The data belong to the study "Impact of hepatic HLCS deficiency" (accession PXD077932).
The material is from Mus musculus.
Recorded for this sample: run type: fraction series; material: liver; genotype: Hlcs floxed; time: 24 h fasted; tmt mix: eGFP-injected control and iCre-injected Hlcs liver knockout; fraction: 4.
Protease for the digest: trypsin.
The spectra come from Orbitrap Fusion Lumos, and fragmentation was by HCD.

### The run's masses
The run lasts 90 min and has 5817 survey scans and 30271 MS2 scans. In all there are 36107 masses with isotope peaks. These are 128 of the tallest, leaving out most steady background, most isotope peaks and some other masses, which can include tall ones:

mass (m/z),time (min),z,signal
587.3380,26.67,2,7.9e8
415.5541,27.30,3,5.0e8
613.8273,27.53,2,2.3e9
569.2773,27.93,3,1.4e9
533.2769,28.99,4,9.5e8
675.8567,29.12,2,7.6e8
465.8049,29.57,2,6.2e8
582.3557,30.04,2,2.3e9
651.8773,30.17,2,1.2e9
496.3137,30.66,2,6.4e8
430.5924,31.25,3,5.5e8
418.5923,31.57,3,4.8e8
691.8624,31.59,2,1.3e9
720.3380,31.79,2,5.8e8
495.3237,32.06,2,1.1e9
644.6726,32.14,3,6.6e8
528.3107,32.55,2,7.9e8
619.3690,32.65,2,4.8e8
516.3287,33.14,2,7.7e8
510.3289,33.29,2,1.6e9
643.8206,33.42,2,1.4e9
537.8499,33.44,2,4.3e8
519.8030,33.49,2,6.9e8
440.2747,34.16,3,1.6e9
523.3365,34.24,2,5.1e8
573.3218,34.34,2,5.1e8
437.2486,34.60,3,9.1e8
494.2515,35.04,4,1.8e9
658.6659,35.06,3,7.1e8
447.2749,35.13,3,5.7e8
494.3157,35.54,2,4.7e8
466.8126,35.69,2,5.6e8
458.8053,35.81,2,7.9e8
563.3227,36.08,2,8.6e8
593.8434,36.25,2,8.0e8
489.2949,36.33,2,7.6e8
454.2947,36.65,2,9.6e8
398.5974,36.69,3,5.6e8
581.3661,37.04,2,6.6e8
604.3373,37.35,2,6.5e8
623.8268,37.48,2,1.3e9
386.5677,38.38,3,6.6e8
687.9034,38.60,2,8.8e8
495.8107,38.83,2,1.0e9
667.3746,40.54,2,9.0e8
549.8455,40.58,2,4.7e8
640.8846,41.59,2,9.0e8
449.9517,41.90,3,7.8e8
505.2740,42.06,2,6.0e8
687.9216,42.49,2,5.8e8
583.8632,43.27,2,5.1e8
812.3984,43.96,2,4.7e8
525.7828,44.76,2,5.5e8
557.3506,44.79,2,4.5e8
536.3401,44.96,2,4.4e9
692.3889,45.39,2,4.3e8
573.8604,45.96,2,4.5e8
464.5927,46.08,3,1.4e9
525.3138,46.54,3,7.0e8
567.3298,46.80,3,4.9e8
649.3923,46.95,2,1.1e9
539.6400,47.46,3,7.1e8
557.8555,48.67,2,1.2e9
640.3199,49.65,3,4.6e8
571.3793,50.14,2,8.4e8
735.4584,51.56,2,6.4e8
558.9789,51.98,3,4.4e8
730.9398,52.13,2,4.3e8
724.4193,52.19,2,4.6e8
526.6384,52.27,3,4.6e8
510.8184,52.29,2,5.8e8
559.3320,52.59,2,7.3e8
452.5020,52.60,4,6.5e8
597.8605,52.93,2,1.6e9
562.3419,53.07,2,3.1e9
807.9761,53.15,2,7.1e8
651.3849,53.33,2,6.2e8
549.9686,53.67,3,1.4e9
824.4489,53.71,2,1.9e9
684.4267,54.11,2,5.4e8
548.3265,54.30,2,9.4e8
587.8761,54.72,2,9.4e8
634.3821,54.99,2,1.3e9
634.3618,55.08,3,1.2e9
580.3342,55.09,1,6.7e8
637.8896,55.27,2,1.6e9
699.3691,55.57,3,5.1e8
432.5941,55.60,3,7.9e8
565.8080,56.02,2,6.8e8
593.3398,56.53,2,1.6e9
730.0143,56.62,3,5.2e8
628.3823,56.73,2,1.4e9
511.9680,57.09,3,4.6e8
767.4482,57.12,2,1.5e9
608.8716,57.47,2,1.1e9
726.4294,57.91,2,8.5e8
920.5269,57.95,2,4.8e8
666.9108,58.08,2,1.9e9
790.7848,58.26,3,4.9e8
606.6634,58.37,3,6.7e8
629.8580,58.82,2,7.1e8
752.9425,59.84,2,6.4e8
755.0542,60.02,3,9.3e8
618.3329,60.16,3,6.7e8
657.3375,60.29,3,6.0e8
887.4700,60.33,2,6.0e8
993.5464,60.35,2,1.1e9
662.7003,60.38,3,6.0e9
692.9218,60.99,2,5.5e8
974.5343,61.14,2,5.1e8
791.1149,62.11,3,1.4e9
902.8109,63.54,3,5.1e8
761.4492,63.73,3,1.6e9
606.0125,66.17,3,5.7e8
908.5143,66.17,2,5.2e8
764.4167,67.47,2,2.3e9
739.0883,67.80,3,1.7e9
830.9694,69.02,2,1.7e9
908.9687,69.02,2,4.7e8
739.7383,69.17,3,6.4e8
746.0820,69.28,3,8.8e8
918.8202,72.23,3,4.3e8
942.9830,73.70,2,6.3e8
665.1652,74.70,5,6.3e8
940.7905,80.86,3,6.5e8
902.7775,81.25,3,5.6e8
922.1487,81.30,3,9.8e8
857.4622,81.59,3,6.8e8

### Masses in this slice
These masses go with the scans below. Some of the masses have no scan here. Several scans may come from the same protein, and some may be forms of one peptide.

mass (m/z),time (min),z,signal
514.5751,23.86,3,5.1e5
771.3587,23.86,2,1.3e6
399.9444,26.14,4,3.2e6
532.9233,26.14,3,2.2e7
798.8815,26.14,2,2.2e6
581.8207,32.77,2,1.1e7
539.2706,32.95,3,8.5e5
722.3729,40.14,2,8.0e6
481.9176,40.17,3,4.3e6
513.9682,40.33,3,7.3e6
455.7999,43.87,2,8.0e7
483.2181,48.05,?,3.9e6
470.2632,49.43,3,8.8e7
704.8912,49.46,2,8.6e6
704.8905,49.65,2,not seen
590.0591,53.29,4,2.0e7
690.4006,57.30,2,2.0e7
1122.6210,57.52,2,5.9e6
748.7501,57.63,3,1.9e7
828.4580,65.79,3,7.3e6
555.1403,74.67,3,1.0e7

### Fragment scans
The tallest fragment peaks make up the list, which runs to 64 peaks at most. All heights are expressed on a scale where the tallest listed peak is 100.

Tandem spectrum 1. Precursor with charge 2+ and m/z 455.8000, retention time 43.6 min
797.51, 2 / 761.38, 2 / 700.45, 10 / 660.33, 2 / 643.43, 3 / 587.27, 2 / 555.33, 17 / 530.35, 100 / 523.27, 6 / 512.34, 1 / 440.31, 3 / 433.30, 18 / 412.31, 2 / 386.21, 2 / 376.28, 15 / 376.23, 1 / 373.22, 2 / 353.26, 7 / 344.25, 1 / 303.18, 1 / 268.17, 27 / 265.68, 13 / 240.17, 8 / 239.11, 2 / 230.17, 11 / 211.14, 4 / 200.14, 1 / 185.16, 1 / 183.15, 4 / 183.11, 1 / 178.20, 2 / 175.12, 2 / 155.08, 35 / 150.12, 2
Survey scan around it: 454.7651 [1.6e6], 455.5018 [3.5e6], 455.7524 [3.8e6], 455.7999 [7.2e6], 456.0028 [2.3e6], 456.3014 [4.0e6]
Peak assignments: 376.28 y1; 433.30 y2; 530.35 y3; 643.43 y4; 700.45 y5; 797.51 y6; 211.14 b2; 268.17 b3; 512.34 y3-H2O; 183.15 a2; 240.17 a3; 155.08 int(PG); 230.17 tag ion
Call: IPGLPGK[TMT6plex]
Certainty: strong, 95%
Close rivals: none found

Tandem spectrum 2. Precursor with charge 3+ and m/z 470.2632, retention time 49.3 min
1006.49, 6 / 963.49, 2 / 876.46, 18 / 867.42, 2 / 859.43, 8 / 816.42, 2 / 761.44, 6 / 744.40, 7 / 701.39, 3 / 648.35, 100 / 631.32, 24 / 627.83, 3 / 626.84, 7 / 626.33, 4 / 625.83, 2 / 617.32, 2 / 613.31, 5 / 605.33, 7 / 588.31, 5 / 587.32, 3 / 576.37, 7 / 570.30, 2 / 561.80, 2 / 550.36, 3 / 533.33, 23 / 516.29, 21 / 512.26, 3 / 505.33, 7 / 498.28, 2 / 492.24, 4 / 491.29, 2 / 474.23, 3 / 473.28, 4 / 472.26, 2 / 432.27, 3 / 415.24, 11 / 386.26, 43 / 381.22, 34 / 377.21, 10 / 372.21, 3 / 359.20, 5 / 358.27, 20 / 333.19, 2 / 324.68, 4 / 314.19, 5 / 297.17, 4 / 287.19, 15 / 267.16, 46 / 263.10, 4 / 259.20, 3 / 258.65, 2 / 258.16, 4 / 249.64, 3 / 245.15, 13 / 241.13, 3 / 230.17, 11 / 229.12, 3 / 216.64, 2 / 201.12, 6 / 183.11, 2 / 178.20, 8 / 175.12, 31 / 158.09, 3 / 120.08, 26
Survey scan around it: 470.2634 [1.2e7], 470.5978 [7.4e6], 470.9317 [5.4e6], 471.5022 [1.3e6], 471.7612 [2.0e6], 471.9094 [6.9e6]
Peak assignments: 175.12 y1; 432.27 y3; 216.64 y3++; 267.16 y4++; 324.68 y5++; 381.22 y6++; 512.26 y8++; 561.80 y9++; 287.19 b1; 386.26 b2; 533.33 b3; 648.35 b4; 761.44 b5; 876.46 b6; 158.09 y1-NH3; 314.19 y2-NH3; 415.24 y3-NH3; 516.29 y4-NH3; 258.16 y4-H2O++; 258.65 y4-NH3++; 631.32 y5-NH3; 744.40 y6-NH3; 372.21 y6-H2O++; 859.43 y7-NH3; 1006.49 y8-NH3; 259.20 a1; 358.27 a2; 505.33 a3; 201.12 int(DL-CO); 229.12 int(DL); 263.10 int(FD); 359.20 int(TTR); 474.23 int(DTTR); 120.08 immonium F; 230.17 tag ion
Call: [TMT6plex]-GVFDLDTTRR
Certainty: very strong, 99%
Close rivals: none found

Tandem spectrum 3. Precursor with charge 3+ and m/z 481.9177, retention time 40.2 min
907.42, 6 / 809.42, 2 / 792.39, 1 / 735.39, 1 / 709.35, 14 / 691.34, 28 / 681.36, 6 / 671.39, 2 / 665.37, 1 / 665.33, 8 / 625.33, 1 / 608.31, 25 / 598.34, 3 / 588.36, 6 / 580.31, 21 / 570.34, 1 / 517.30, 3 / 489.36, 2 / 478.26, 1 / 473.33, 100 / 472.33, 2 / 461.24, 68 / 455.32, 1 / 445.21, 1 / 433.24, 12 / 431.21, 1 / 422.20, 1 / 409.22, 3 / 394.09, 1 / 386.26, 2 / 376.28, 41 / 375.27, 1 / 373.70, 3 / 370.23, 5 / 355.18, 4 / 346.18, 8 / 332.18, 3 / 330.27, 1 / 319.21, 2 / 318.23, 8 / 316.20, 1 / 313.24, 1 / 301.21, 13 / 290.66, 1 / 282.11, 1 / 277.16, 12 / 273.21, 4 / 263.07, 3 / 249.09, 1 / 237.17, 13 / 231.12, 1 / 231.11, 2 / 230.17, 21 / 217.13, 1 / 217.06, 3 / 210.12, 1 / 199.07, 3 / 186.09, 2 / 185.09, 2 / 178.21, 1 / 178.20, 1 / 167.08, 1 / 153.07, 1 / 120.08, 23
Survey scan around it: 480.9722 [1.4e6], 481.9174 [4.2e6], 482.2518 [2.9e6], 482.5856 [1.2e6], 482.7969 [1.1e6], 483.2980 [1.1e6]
Peak assignments: 376.28 y1; 473.33 y2; 237.17 y2++; 588.36 y3; 735.39 y4; 301.21 b1; 461.24 b2; 608.31 b3; 709.35 b4; 455.32 y2-H2O; 570.34 y3-H2O; 671.39 y4-CH4SO; 691.34 b4-H2O; 792.39 b5-CH4SO; 907.42 b6-CH4SO; 273.21 a1; 433.24 a2; 580.31 a3; 681.36 a4; 249.09 int(TM[Oxidation]); 263.07 int(M[Oxidation]D); 120.08 immonium F; 230.17 tag ion
Call: [TMT6plex]-AC[Carbamidomethyl]FTM[Oxidation]DPK[TMT6plex]
Certainty: very strong, 99%
Close rivals: none found

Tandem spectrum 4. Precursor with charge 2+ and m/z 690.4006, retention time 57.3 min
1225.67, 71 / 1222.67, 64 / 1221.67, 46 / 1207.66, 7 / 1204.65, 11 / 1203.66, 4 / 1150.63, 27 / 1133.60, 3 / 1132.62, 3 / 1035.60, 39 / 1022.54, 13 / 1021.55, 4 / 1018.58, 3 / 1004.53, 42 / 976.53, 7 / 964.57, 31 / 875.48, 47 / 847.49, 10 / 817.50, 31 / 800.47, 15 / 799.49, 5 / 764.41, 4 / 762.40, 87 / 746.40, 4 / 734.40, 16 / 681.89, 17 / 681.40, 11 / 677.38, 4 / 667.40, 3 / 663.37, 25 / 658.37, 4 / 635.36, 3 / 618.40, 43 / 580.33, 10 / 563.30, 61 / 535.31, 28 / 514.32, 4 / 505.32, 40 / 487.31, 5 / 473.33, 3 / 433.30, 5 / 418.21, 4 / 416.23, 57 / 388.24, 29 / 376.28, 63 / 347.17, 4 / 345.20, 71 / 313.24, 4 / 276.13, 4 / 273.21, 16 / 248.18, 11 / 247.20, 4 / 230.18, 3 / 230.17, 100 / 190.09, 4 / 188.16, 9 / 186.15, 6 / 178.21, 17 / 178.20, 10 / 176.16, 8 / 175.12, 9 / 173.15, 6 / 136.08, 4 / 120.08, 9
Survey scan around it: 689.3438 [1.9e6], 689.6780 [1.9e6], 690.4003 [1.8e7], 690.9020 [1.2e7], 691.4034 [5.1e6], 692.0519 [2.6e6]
Peak assignments: 376.28 y1; 505.32 y2; 618.40 y3; 817.50 y5; 964.57 y6; 1035.60 y7; 345.20 b1; 416.23 b2; 563.30 b3; 762.40 b5; 875.48 b6; 1004.53 b7; 487.31 y2-H2O; 799.49 y5-H2O; 800.47 y5-NH3; 1018.58 y7-NH3; 388.24 a2; 535.31 a3; 734.40 a5; 847.49 a6; 976.53 a7; 681.40 p-H2O++; 681.89 p-NH3++; 276.13 int(FQ); 347.17 int(AFQ); 418.21 int(AFQA); 120.08 immonium F; 230.17 tag ion
Call: [TMT6plex]-DAFQALEK[TMT6plex]
Certainty: very strong, 99%
Close rivals: none found

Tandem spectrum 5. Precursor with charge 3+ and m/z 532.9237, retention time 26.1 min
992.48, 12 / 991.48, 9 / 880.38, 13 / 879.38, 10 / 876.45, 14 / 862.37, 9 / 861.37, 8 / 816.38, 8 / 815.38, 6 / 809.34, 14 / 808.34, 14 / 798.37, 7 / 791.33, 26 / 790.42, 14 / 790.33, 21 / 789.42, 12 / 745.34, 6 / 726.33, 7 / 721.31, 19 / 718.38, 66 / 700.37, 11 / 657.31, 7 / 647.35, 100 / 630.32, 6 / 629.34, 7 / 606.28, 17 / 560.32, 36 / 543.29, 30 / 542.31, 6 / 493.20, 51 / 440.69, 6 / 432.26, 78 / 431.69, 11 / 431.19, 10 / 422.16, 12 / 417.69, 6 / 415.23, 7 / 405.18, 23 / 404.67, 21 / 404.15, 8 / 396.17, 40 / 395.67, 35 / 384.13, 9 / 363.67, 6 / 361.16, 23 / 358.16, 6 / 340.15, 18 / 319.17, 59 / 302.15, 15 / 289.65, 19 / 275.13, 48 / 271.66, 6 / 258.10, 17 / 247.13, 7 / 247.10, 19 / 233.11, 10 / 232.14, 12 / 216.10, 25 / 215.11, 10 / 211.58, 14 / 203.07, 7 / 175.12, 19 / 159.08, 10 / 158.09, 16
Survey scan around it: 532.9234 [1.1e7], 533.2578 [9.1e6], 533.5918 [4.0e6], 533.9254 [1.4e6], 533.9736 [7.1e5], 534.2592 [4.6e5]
Peak assignments: 175.12 y1; 232.14 y2; 319.17 y3; 432.26 y4; 560.32 y5; 647.35 y6; 718.38 y7; 789.42 y8; 876.45 y9; 991.48 y10; 275.13 b2; 422.16 b3; 211.58 b3++; 493.20 b4; 247.10 b4++; 606.28 b5; 721.31 b6; 361.16 b6++; 808.34 b7; 404.67 b7++; 879.38 b8; 158.09 y1-NH3; 215.11 y2-NH3; 302.15 y3-NH3; 415.23 y4-NH3; 542.31 y5-H2O; 543.29 y5-NH3; 271.66 y5-H2O++; 629.34 y6-H2O; 630.32 y6-NH3; 700.37 y7-H2O; 358.16 b3-CH4SO; 404.15 b3-H2O; 657.31 b6-CH4SO; 790.33 b7-H2O; 395.67 b7-H2O++; 815.38 b8-CH4SO; 861.37 b8-H2O; 431.19 b8-H2O++; 247.13 a2; 159.08 int(SA); 203.07 int(DS); 216.10 int(SQ); 809.34 b7 isotope; 862.37 b8-H2O isotope
Call: HHM[Oxidation]ALDSAASQLSGR
Certainty: very strong, 99%
Close rivals: none found

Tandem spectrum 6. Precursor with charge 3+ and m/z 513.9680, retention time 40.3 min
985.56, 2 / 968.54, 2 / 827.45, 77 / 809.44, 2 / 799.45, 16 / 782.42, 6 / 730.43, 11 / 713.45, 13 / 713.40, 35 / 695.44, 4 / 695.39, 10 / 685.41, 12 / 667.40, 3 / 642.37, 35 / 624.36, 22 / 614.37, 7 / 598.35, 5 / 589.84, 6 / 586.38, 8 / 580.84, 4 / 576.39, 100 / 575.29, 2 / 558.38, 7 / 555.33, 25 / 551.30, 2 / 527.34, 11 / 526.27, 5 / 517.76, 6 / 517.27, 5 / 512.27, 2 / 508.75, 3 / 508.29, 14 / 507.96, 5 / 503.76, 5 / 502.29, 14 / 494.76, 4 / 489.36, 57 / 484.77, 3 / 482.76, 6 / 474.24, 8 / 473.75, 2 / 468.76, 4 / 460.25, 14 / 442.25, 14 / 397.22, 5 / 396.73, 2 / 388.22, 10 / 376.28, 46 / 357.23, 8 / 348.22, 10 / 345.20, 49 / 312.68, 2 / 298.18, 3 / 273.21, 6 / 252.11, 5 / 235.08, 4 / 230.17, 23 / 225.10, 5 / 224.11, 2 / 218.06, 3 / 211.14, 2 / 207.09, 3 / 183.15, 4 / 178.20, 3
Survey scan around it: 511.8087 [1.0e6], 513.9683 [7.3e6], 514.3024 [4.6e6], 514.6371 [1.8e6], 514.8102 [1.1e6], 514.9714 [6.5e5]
Peak assignments: 376.28 y1; 489.36 y2; 576.39 y3; 713.45 y4; 357.23 y4++; 985.56 y7; 598.35 y9++; 345.20 b1; 442.25 b2; 555.33 b3; 642.37 b4; 713.40 b5; 827.45 b6; 482.76 b7++; 526.27 b8++; 558.38 y3-H2O; 695.44 y4-H2O; 348.22 y4-H2O++; 968.54 y7-NH3; 484.77 y7-NH3++; 589.84 y9-NH3++; 624.36 b4-H2O; 695.39 b5-H2O; 809.44 b6-H2O; 473.75 b7-H2O++; 474.24 b7-NH3++; 517.27 b8-H2O++; 517.76 b8-NH3++; 527.34 a3; 614.37 a4; 685.41 a5; 799.45 a6; 507.96 p-H2O+++; 508.29 p-NH3+++; 183.15 int(PL-CO); 207.09 int(HS-H2O); 211.14 int(PL); 224.11 int(NH-CO); 225.10 int(HS); 252.11 int(NH); 298.18 int(PLS); 230.17 tag ion
Call: [TMT6plex]-DPLSANHSLK[TMT6plex]
Certainty: very strong, 99%
Close rivals: none found

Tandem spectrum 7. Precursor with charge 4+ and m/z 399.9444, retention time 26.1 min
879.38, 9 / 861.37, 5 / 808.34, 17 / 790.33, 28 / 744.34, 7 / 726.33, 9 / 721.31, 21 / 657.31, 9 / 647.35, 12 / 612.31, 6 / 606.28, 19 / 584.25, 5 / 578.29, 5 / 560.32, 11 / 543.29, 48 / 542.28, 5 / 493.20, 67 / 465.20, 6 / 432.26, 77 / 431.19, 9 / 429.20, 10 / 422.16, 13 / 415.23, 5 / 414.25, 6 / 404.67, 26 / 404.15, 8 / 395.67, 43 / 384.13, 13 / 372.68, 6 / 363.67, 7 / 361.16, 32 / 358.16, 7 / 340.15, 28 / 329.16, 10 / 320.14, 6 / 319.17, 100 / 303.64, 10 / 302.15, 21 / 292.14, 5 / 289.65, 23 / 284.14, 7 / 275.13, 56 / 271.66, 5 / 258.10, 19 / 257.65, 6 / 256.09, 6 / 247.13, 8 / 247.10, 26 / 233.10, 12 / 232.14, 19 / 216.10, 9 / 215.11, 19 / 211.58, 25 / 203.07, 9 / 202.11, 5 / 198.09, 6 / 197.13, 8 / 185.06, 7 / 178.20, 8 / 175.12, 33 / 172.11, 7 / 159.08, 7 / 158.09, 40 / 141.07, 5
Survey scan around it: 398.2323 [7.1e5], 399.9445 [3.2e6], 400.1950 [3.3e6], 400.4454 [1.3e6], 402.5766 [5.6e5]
The same neutral mass as scan 5, at another charge and at about the same time. Recurring here: that scan's b7++, b8, y1, y2, y3, y4, y5 and y6.
Peak assignments: 175.12 y1; 232.14 y2; 319.17 y3; 432.26 y4; 560.32 y5; 647.35 y6; 275.13 b2; 422.16 b3; 211.58 b3++; 493.20 b4; 247.10 b4++; 606.28 b5; 303.64 b5++; 721.31 b6; 361.16 b6++; 808.34 b7; 404.67 b7++; 879.38 b8; 158.09 y1-NH3; 215.11 y2-NH3; 302.15 y3-NH3; 414.25 y4-H2O; 415.23 y4-NH3; 543.29 y5-NH3; 271.66 y5-H2O++; 358.16 b3-CH4SO; 404.15 b3-H2O; 429.20 b4-CH4SO; 542.28 b5-CH4SO; 657.31 b6-CH4SO; 744.34 b7-CH4SO; 790.33 b7-H2O; 395.67 b7-H2O++; 861.37 b8-H2O; 431.19 b8-H2O++; 247.13 a2; 465.20 a4; 578.29 a5; 141.07 int(SA-H2O); 159.08 int(SA); 185.06 int(DS-H2O); 198.09 int(SQ-H2O); 203.07 int(DS); 216.10 int(SQ)
Call: HHM[Oxidation]ALDSAASQLSGR
Certainty: very strong, 99%
Close rivals: none found

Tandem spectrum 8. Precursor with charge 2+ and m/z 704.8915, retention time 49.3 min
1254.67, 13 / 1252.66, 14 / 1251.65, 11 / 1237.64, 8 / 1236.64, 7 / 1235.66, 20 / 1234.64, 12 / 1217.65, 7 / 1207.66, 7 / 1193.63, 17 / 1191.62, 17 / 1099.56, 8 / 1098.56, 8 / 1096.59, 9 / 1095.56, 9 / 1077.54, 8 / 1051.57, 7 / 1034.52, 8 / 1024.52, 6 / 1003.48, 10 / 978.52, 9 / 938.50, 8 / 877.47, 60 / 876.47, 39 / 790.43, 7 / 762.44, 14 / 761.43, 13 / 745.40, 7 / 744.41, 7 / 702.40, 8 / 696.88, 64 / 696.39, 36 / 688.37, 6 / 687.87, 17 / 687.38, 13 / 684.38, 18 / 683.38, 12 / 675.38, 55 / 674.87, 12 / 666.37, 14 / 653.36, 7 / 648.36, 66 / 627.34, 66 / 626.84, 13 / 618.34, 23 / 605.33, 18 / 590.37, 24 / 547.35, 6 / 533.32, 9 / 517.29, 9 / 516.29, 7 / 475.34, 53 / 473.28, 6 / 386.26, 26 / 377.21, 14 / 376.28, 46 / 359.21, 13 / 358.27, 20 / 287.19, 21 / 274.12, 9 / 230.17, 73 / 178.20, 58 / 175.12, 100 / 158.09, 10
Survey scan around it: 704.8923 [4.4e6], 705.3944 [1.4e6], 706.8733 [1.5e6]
The same neutral mass as scan 2, in a different charge state and at about the same time. Shared peaks include that scan's b1, b2, b4, b5, b6 and y1.
Peak assignments: 175.12 y1; 287.19 b1; 386.26 b2; 648.36 b4; 761.43 b5; 876.47 b6; 158.09 y1-NH3; 516.29 y4-NH3; 744.41 y6-NH3; 1217.65 b9-NH3; 358.27 a2; 230.17 tag ion
Call: [TMT6plex]-GVFDLDTTRR
Certainty: very strong, 99%
Close rivals: none found

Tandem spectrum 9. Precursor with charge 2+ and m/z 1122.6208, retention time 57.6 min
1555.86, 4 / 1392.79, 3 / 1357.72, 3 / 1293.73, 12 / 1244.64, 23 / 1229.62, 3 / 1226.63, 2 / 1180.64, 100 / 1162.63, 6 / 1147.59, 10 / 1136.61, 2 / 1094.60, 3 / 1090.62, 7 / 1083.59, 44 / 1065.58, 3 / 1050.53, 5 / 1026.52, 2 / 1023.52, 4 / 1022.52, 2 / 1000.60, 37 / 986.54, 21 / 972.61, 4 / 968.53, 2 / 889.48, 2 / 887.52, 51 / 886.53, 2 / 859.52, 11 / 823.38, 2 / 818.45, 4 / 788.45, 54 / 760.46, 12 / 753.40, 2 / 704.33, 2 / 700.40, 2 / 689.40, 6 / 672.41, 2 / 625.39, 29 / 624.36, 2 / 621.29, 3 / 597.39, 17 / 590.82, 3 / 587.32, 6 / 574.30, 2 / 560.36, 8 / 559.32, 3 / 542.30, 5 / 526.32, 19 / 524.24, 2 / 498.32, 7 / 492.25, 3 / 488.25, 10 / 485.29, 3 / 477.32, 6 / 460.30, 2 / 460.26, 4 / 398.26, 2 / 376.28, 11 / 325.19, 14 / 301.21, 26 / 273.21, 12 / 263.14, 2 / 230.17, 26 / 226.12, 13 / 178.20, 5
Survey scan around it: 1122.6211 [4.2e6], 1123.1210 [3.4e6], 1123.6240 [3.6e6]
Peak assignments: 376.28 y1; 477.32 y2; 624.36 y3; 753.40 y4; 1050.53 y7; 1147.59 y8; 574.30 y8++; 1244.64 y9; 1357.72 y10; 301.21 b1; 398.26 b2; 526.32 b3; 625.39 b4; 788.45 b5; 887.52 b6; 1000.60 b7; 460.30 y2-NH3; 560.36 y3-CH4SO; 689.40 y4-CH4SO; 818.45 y5-CH4SO; 889.48 y6-CH4SO; 986.54 y7-CH4SO; 1083.59 y8-CH4SO; 542.30 y8-CH4SO++; 1180.64 y9-CH4SO; 1226.63 y9-H2O; 1293.73 y10-CH4SO; 1392.79 y11-CH4SO; 1555.86 y12-CH4SO; 273.21 a1; 498.32 a3; 597.39 a4; 760.46 a5; 859.52 a6; 972.61 a7; 1090.62 p-CH4SO++; 226.12 int(PQ); 263.14 int(VY); 325.19 int(PQV); 488.25 int(PQVY); 492.25 int(PPPAE); 524.24 int(PPAEE); 587.32 int(PQVYV); 621.29 int(PPPAEE); 700.40 int(PQVYVL); 230.17 tag ion
Call: [TMT6plex]-APQVYVLPPPAEEM[Oxidation]TK[TMT6plex]
Certainty: very strong, 99%
Close rivals: none found

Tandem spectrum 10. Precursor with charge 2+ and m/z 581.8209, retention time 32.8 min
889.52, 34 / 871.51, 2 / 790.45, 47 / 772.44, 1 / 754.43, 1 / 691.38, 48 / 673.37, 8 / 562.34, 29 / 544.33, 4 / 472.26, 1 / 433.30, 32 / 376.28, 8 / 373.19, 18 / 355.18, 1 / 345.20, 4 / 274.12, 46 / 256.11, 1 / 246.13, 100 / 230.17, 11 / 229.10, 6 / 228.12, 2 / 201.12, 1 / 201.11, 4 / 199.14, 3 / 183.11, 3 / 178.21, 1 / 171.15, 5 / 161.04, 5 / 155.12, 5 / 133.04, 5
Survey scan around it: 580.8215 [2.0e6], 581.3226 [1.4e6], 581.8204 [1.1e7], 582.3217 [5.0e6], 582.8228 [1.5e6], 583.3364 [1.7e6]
Peak assignments: 376.28 y1; 433.30 y2; 562.34 y3; 691.38 y4; 790.45 y5; 889.52 y6; 274.12 b2; 373.19 b3; 472.26 b4; 544.33 y3-H2O; 673.37 y4-H2O; 772.44 y5-H2O; 871.51 y6-H2O; 256.11 b2-H2O; 355.18 b3-H2O; 133.04 a1; 246.13 a2; 345.20 a3; 171.15 int(VV-CO); 199.14 int(VV); 230.17 tag ion
Call: C[Carbamidomethyl]IVVEEGK[TMT6plex]
Certainty: very strong, 99%
Close rivals: none found

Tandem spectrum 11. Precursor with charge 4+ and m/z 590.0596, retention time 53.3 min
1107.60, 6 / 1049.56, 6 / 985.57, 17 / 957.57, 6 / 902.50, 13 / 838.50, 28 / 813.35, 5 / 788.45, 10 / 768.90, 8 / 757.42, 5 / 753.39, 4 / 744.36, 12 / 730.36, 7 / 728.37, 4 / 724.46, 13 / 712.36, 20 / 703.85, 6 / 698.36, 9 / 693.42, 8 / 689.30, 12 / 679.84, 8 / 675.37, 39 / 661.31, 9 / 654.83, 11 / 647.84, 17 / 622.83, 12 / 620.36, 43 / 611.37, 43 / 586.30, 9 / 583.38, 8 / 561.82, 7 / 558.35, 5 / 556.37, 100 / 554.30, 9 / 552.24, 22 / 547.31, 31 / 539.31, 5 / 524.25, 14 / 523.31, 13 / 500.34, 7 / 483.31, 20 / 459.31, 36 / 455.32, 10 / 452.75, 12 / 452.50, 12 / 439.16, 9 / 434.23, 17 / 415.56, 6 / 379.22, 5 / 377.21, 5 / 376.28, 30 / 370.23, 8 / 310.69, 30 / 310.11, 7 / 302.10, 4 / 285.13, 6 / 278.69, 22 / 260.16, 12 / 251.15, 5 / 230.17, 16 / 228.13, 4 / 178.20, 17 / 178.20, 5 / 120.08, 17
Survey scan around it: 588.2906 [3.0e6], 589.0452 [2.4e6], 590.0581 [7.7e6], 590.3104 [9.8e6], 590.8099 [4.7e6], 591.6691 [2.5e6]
Peak assignments: 376.28 y1; 523.31 y2; 620.36 y3; 310.69 y3++; 757.42 y4; 379.22 y4++; 586.30 y8++; 654.83 y9++; 728.37 y10++; 377.21 b1; 434.23 b2; 547.31 b3; 675.37 b4; 788.45 b5; 902.50 b6; 1049.56 b7; 679.84 b10++; 744.36 b11++; 459.31 y2-CH4SO; 556.37 y3-CH4SO; 278.69 y3-CH4SO++; 693.42 y4-CH4SO; 1107.60 y8-CH4SO; 554.30 y8-CH4SO++; 622.83 y9-CH4SO++; 370.23 b2-CH4SO; 483.31 b3-CH4SO; 611.37 b4-CH4SO; 724.46 b5-CH4SO; 838.50 b6-CH4SO; 985.57 b7-CH4SO; 302.10 int(GDE); 310.11 int(HGD); 439.16 int(HGDE); 120.08 immonium F; 230.17 tag ion
Call: [TMT6plex]-M[Oxidation]GLQINFHGDELHPM[Oxidation]K[TMT6plex]
Certainty: very strong, 99%
Close rivals: none found

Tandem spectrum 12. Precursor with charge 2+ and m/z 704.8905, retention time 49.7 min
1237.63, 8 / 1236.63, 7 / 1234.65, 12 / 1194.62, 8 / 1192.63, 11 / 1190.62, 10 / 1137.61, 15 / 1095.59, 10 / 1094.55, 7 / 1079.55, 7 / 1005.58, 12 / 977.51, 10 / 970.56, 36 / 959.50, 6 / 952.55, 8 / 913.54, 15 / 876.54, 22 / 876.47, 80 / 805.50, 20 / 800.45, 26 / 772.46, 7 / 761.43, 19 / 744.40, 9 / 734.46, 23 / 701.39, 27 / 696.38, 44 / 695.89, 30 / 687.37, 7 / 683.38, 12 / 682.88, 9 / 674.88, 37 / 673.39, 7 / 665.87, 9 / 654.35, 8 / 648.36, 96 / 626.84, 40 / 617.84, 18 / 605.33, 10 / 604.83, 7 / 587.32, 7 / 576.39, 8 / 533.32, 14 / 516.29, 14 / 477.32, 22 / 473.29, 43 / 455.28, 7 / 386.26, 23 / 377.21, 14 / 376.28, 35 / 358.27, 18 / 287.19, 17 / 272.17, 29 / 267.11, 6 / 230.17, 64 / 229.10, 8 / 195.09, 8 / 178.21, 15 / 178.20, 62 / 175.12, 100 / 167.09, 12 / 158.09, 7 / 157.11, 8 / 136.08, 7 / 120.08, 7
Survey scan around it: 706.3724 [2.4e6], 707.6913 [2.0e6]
The same neutral mass as scan 2, at another charge and at about the same time. Shared peaks include scan 2's b1, b2, b4, b6 and y1.
Peak assignments: 175.12 y1; 287.19 b1; 386.26 b2; 648.36 b4; 876.47 b6; 977.51 b7; 617.84 b9++; 157.11 y1-H2O; 158.09 y1-NH3; 516.29 y4-NH3; 744.40 y6-NH3; 959.50 b7-H2O; 358.27 a2; 695.89 p-H2O++; 696.38 p-NH3++; 120.08 immonium F; 230.17 tag ion
Call: [TMT6plex]-GVFDLDTTRR
Certainty: very strong, 99%
Close rivals: none found

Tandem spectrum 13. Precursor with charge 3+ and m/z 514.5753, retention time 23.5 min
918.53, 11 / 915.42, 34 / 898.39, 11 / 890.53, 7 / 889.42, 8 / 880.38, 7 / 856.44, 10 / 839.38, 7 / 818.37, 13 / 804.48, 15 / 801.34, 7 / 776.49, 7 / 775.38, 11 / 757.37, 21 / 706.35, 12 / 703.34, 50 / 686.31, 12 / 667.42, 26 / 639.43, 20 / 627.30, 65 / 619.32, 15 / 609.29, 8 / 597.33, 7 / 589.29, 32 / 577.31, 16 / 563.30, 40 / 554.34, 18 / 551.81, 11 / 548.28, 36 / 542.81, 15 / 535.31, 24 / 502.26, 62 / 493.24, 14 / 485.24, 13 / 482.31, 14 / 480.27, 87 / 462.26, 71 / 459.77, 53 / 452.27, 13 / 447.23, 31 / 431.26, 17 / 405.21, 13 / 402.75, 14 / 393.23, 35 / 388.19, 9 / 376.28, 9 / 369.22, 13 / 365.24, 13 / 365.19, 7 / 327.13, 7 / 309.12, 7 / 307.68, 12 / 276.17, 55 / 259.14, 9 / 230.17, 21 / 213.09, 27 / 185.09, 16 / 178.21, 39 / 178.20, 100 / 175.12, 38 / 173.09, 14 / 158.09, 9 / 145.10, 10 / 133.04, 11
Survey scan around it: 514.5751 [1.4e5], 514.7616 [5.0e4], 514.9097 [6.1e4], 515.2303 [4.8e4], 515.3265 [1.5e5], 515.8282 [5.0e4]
Peak assignments: 175.12 y1; 276.17 y2; 405.21 y3; 502.26 y4; 589.29 y5; 703.34 y6; 818.37 y7; 915.42 y8; 393.23 b1; 480.27 b2; 627.30 b3; 839.38 b5; 158.09 y1-NH3; 259.14 y2-NH3; 485.24 y4-NH3; 686.31 y6-NH3; 801.34 y7-NH3; 898.39 y8-NH3; 462.26 b2-H2O; 563.30 b3-CH4SO; 609.29 b3-H2O; 706.35 b4-H2O; 775.38 b5-CH4SO; 889.42 b6-CH4SO; 365.24 a1; 452.27 a2; 493.24 p-CH4SO+++; 185.09 int(SP); 213.09 int(PD); 327.13 int(PDN); 230.17 tag ion
Call: [TMT6plex]-YSM[Oxidation]PDNSPETR
Certainty: very strong, 99%
Close rivals: none found

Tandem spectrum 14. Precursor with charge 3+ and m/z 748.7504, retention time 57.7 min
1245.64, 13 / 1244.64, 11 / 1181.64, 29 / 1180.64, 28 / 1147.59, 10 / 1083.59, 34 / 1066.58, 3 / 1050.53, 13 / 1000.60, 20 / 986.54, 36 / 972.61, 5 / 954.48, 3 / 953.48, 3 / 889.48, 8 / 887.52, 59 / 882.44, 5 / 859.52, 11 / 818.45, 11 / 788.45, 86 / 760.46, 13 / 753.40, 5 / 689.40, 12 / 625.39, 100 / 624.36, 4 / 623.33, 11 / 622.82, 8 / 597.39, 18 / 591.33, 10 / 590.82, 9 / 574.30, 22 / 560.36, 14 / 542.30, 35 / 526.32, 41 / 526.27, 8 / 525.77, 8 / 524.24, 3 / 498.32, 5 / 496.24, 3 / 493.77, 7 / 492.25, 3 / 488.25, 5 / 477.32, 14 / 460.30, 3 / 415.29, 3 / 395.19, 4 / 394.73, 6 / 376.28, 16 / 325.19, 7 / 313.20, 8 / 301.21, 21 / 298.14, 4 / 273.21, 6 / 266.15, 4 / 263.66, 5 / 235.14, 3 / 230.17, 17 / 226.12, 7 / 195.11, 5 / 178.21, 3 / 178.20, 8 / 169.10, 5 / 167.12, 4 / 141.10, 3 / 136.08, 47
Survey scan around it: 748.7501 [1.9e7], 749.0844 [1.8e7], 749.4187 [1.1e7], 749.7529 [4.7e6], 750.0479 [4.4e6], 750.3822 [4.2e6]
The same neutral mass as scan 9, in a different charge state and at about the same time. The peaks in common include scan 9's y1, y2, y3, y4, y7, y8, y8++ and y9.
Peak assignments: 376.28 y1; 477.32 y2; 624.36 y3; 753.40 y4; 882.44 y5; 953.48 y6; 1050.53 y7; 525.77 y7++; 1147.59 y8; 574.30 y8++; 1244.64 y9; 622.82 y9++; 301.21 b1; 526.32 b3; 625.39 b4; 788.45 b5; 887.52 b6; 1000.60 b7; 460.30 y2-NH3; 560.36 y3-CH4SO; 689.40 y4-CH4SO; 818.45 y5-CH4SO; 889.48 y6-CH4SO; 986.54 y7-CH4SO; 493.77 y7-CH4SO++; 1083.59 y8-CH4SO; 542.30 y8-CH4SO++; 1180.64 y9-CH4SO; 590.82 y9-CH4SO++; 273.21 a1; 498.32 a3; 597.39 a4; 760.46 a5; 859.52 a6; 972.61 a7; 141.10 int(PA-CO); 167.12 int(PP-CO); 169.10 int(PA); 195.11 int(PP); 226.12 int(PQ); 266.15 int(PPA); 298.14 int(PAE); 325.19 int(PQV); 395.19 int(PPAE); 488.25 int(PQVY); 492.25 int(PPPAE); 524.24 int(PPAEE); 136.08 immonium Y; 230.17 tag ion; 526.27 y7++ isotope; 591.33 y9-CH4SO++ isotope; 623.33 y9++ isotope; 954.48 y6 isotope; 1181.64 y9-CH4SO isotope; 1245.64 y9 isotope
Call: [TMT6plex]-APQVYVLPPPAEEM[Oxidation]TK[TMT6plex]
Certainty: very strong, 99%
Close rivals: none found

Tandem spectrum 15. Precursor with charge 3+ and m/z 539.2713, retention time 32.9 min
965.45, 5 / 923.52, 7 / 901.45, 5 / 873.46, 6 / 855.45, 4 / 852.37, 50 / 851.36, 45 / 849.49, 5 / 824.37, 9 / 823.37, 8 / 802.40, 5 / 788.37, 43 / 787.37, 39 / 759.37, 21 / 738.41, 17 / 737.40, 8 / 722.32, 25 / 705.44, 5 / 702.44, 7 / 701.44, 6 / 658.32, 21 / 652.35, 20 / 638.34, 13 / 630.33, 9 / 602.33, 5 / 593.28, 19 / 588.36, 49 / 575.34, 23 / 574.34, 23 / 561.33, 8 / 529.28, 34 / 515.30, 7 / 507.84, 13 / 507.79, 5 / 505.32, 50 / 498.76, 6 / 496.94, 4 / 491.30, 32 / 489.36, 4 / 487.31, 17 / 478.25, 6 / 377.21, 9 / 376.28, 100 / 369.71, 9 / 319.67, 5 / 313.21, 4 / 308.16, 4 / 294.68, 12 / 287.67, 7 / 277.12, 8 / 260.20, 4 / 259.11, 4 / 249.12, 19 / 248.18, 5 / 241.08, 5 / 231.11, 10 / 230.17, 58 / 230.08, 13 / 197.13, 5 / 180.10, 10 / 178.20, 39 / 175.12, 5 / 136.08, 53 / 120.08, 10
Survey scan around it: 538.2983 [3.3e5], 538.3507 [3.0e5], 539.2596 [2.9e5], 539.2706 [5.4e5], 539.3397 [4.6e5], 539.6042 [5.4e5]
Peak assignments: 376.28 y1; 505.32 y2; 652.35 y3; 377.21 b1; 478.25 b2; 593.28 b3; 722.32 b4; 851.36 b5; 487.31 y2-H2O; 588.36 y3-CH4SO; 701.44 y4-CH4SO; 529.28 b3-CH4SO; 658.32 b4-CH4SO; 787.37 b5-CH4SO; 823.37 a5; 230.17 tag ion
Call: [TMT6plex]-M[Oxidation]TDEEIM[Oxidation]EK[TMT6plex]
Certainty: very strong, 99%
Close rivals: none found

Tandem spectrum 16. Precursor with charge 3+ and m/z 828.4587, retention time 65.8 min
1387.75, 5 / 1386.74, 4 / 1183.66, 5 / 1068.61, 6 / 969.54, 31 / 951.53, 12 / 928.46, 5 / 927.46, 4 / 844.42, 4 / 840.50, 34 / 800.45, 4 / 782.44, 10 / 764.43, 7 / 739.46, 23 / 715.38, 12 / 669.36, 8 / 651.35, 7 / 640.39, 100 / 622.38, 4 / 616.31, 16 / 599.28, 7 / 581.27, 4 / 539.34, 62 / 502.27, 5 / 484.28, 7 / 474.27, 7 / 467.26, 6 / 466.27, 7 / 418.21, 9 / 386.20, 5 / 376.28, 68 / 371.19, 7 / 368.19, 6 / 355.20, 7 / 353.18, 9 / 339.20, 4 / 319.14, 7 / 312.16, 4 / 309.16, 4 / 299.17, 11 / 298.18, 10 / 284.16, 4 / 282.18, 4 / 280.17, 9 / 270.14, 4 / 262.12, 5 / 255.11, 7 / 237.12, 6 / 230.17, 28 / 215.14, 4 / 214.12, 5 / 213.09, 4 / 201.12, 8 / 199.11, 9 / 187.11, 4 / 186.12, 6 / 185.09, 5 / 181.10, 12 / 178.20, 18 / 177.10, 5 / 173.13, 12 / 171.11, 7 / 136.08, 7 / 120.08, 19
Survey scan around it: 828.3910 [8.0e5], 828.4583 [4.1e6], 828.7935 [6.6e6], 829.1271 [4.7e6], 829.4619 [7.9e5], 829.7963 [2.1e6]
Peak assignments: 376.28 y1; 539.34 y2; 640.39 y3; 739.46 y4; 840.50 y5; 969.54 y6; 1068.61 y7; 1386.74 y10; 171.11 b2; 299.17 b3; 386.20 b4; 800.45 b8; 622.38 y3-H2O; 951.53 y6-H2O; 368.19 b4-H2O; 467.26 b5-H2O; 669.36 b7-H2O; 782.44 b8-H2O; 173.13 int(VT-CO); 181.10 int(PT-H2O); 186.12 int(NV-CO); 187.11 int(SV); 199.11 int(PT); 201.12 int(VT); 214.12 int(NV); 215.14 int(TI); 262.12 int(FN); 280.17 int(PTV-H2O); 298.18 int(PTV); 319.14 int(GFN); 355.20 int(PTVG); 418.21 int(VGFN); 502.27 int(PTVGF); 616.31 int(PTVGFN); 120.08 immonium F; 136.08 immonium Y; 230.17 tag ion; 1387.75 y10 isotope
Call: LGQSVTTIPTVGFNVETVTYK[TMT6plex]
Certainty: very strong, 99%
Close rivals: none found

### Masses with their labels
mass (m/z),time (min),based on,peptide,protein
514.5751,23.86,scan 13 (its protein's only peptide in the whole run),[TMT6plex]-YSM[Oxidation]PDNSPETR,Tns1 (rests on one peptide)
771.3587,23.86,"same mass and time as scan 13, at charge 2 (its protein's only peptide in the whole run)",[TMT6plex]-YSM[Oxidation]PDNSPETR,Tns1 (rests on one peptide)
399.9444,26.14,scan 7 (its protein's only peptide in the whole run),HHM[Oxidation]ALDSAASQLSGR,Reep6 (rests on one peptide)
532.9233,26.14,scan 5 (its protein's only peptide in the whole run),HHM[Oxidation]ALDSAASQLSGR,Reep6 (rests on one peptide)
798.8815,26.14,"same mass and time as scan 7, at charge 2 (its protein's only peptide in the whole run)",HHM[Oxidation]ALDSAASQLSGR,Reep6 (rests on one peptide)
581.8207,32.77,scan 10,C[Carbamidomethyl]IVVEEGK[TMT6plex],Dstn
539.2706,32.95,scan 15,[TMT6plex]-M[Oxidation]TDEEIM[Oxidation]EK[TMT6plex],Pak2
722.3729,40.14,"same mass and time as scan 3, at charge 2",[TMT6plex]-AC[Carbamidomethyl]FTM[Oxidation]DPK[TMT6plex],Vars1
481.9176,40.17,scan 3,[TMT6plex]-AC[Carbamidomethyl]FTM[Oxidation]DPK[TMT6plex],Vars1
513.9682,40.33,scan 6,[TMT6plex]-DPLSANHSLK[TMT6plex],Pak2
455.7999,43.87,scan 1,IPGLPGK[TMT6plex],Cyp2d10 (or a close relative)
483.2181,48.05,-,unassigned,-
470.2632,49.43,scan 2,[TMT6plex]-GVFDLDTTRR,Amdhd1
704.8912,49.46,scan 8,[TMT6plex]-GVFDLDTTRR,Amdhd1
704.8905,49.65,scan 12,[TMT6plex]-GVFDLDTTRR,Amdhd1
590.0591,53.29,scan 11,[TMT6plex]-M[Oxidation]GLQINFHGDELHPM[Oxidation]K[TMT6plex],Amdhd1
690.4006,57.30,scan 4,[TMT6plex]-DAFQALEK[TMT6plex],Twf1
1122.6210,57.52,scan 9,[TMT6plex]-APQVYVLPPPAEEM[Oxidation]TK[TMT6plex],Ig-like domain-containing protein (Q9D8L4)
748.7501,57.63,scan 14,[TMT6plex]-APQVYVLPPPAEEM[Oxidation]TK[TMT6plex],Ig-like domain-containing protein (Q9D8L4)
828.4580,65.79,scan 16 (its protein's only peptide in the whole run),LGQSVTTIPTVGFNVETVTYK[TMT6plex],Arf6 (rests on one peptide)
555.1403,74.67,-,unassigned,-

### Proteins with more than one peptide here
- Scans 2, 8, 11 and 12: 2 peptides of Probable imidazolonepropionase (Amdhd1, Q9DBA8). These scans cover residues 236-245 and 253-268 of its 426 residues.
- Scans 6 and 15: 2 peptides of Serine/threonine-protein kinase PAK 2 (Pak2, Q8CIN4). These scans cover residues 29-38 and 227-235 of its 524 residues.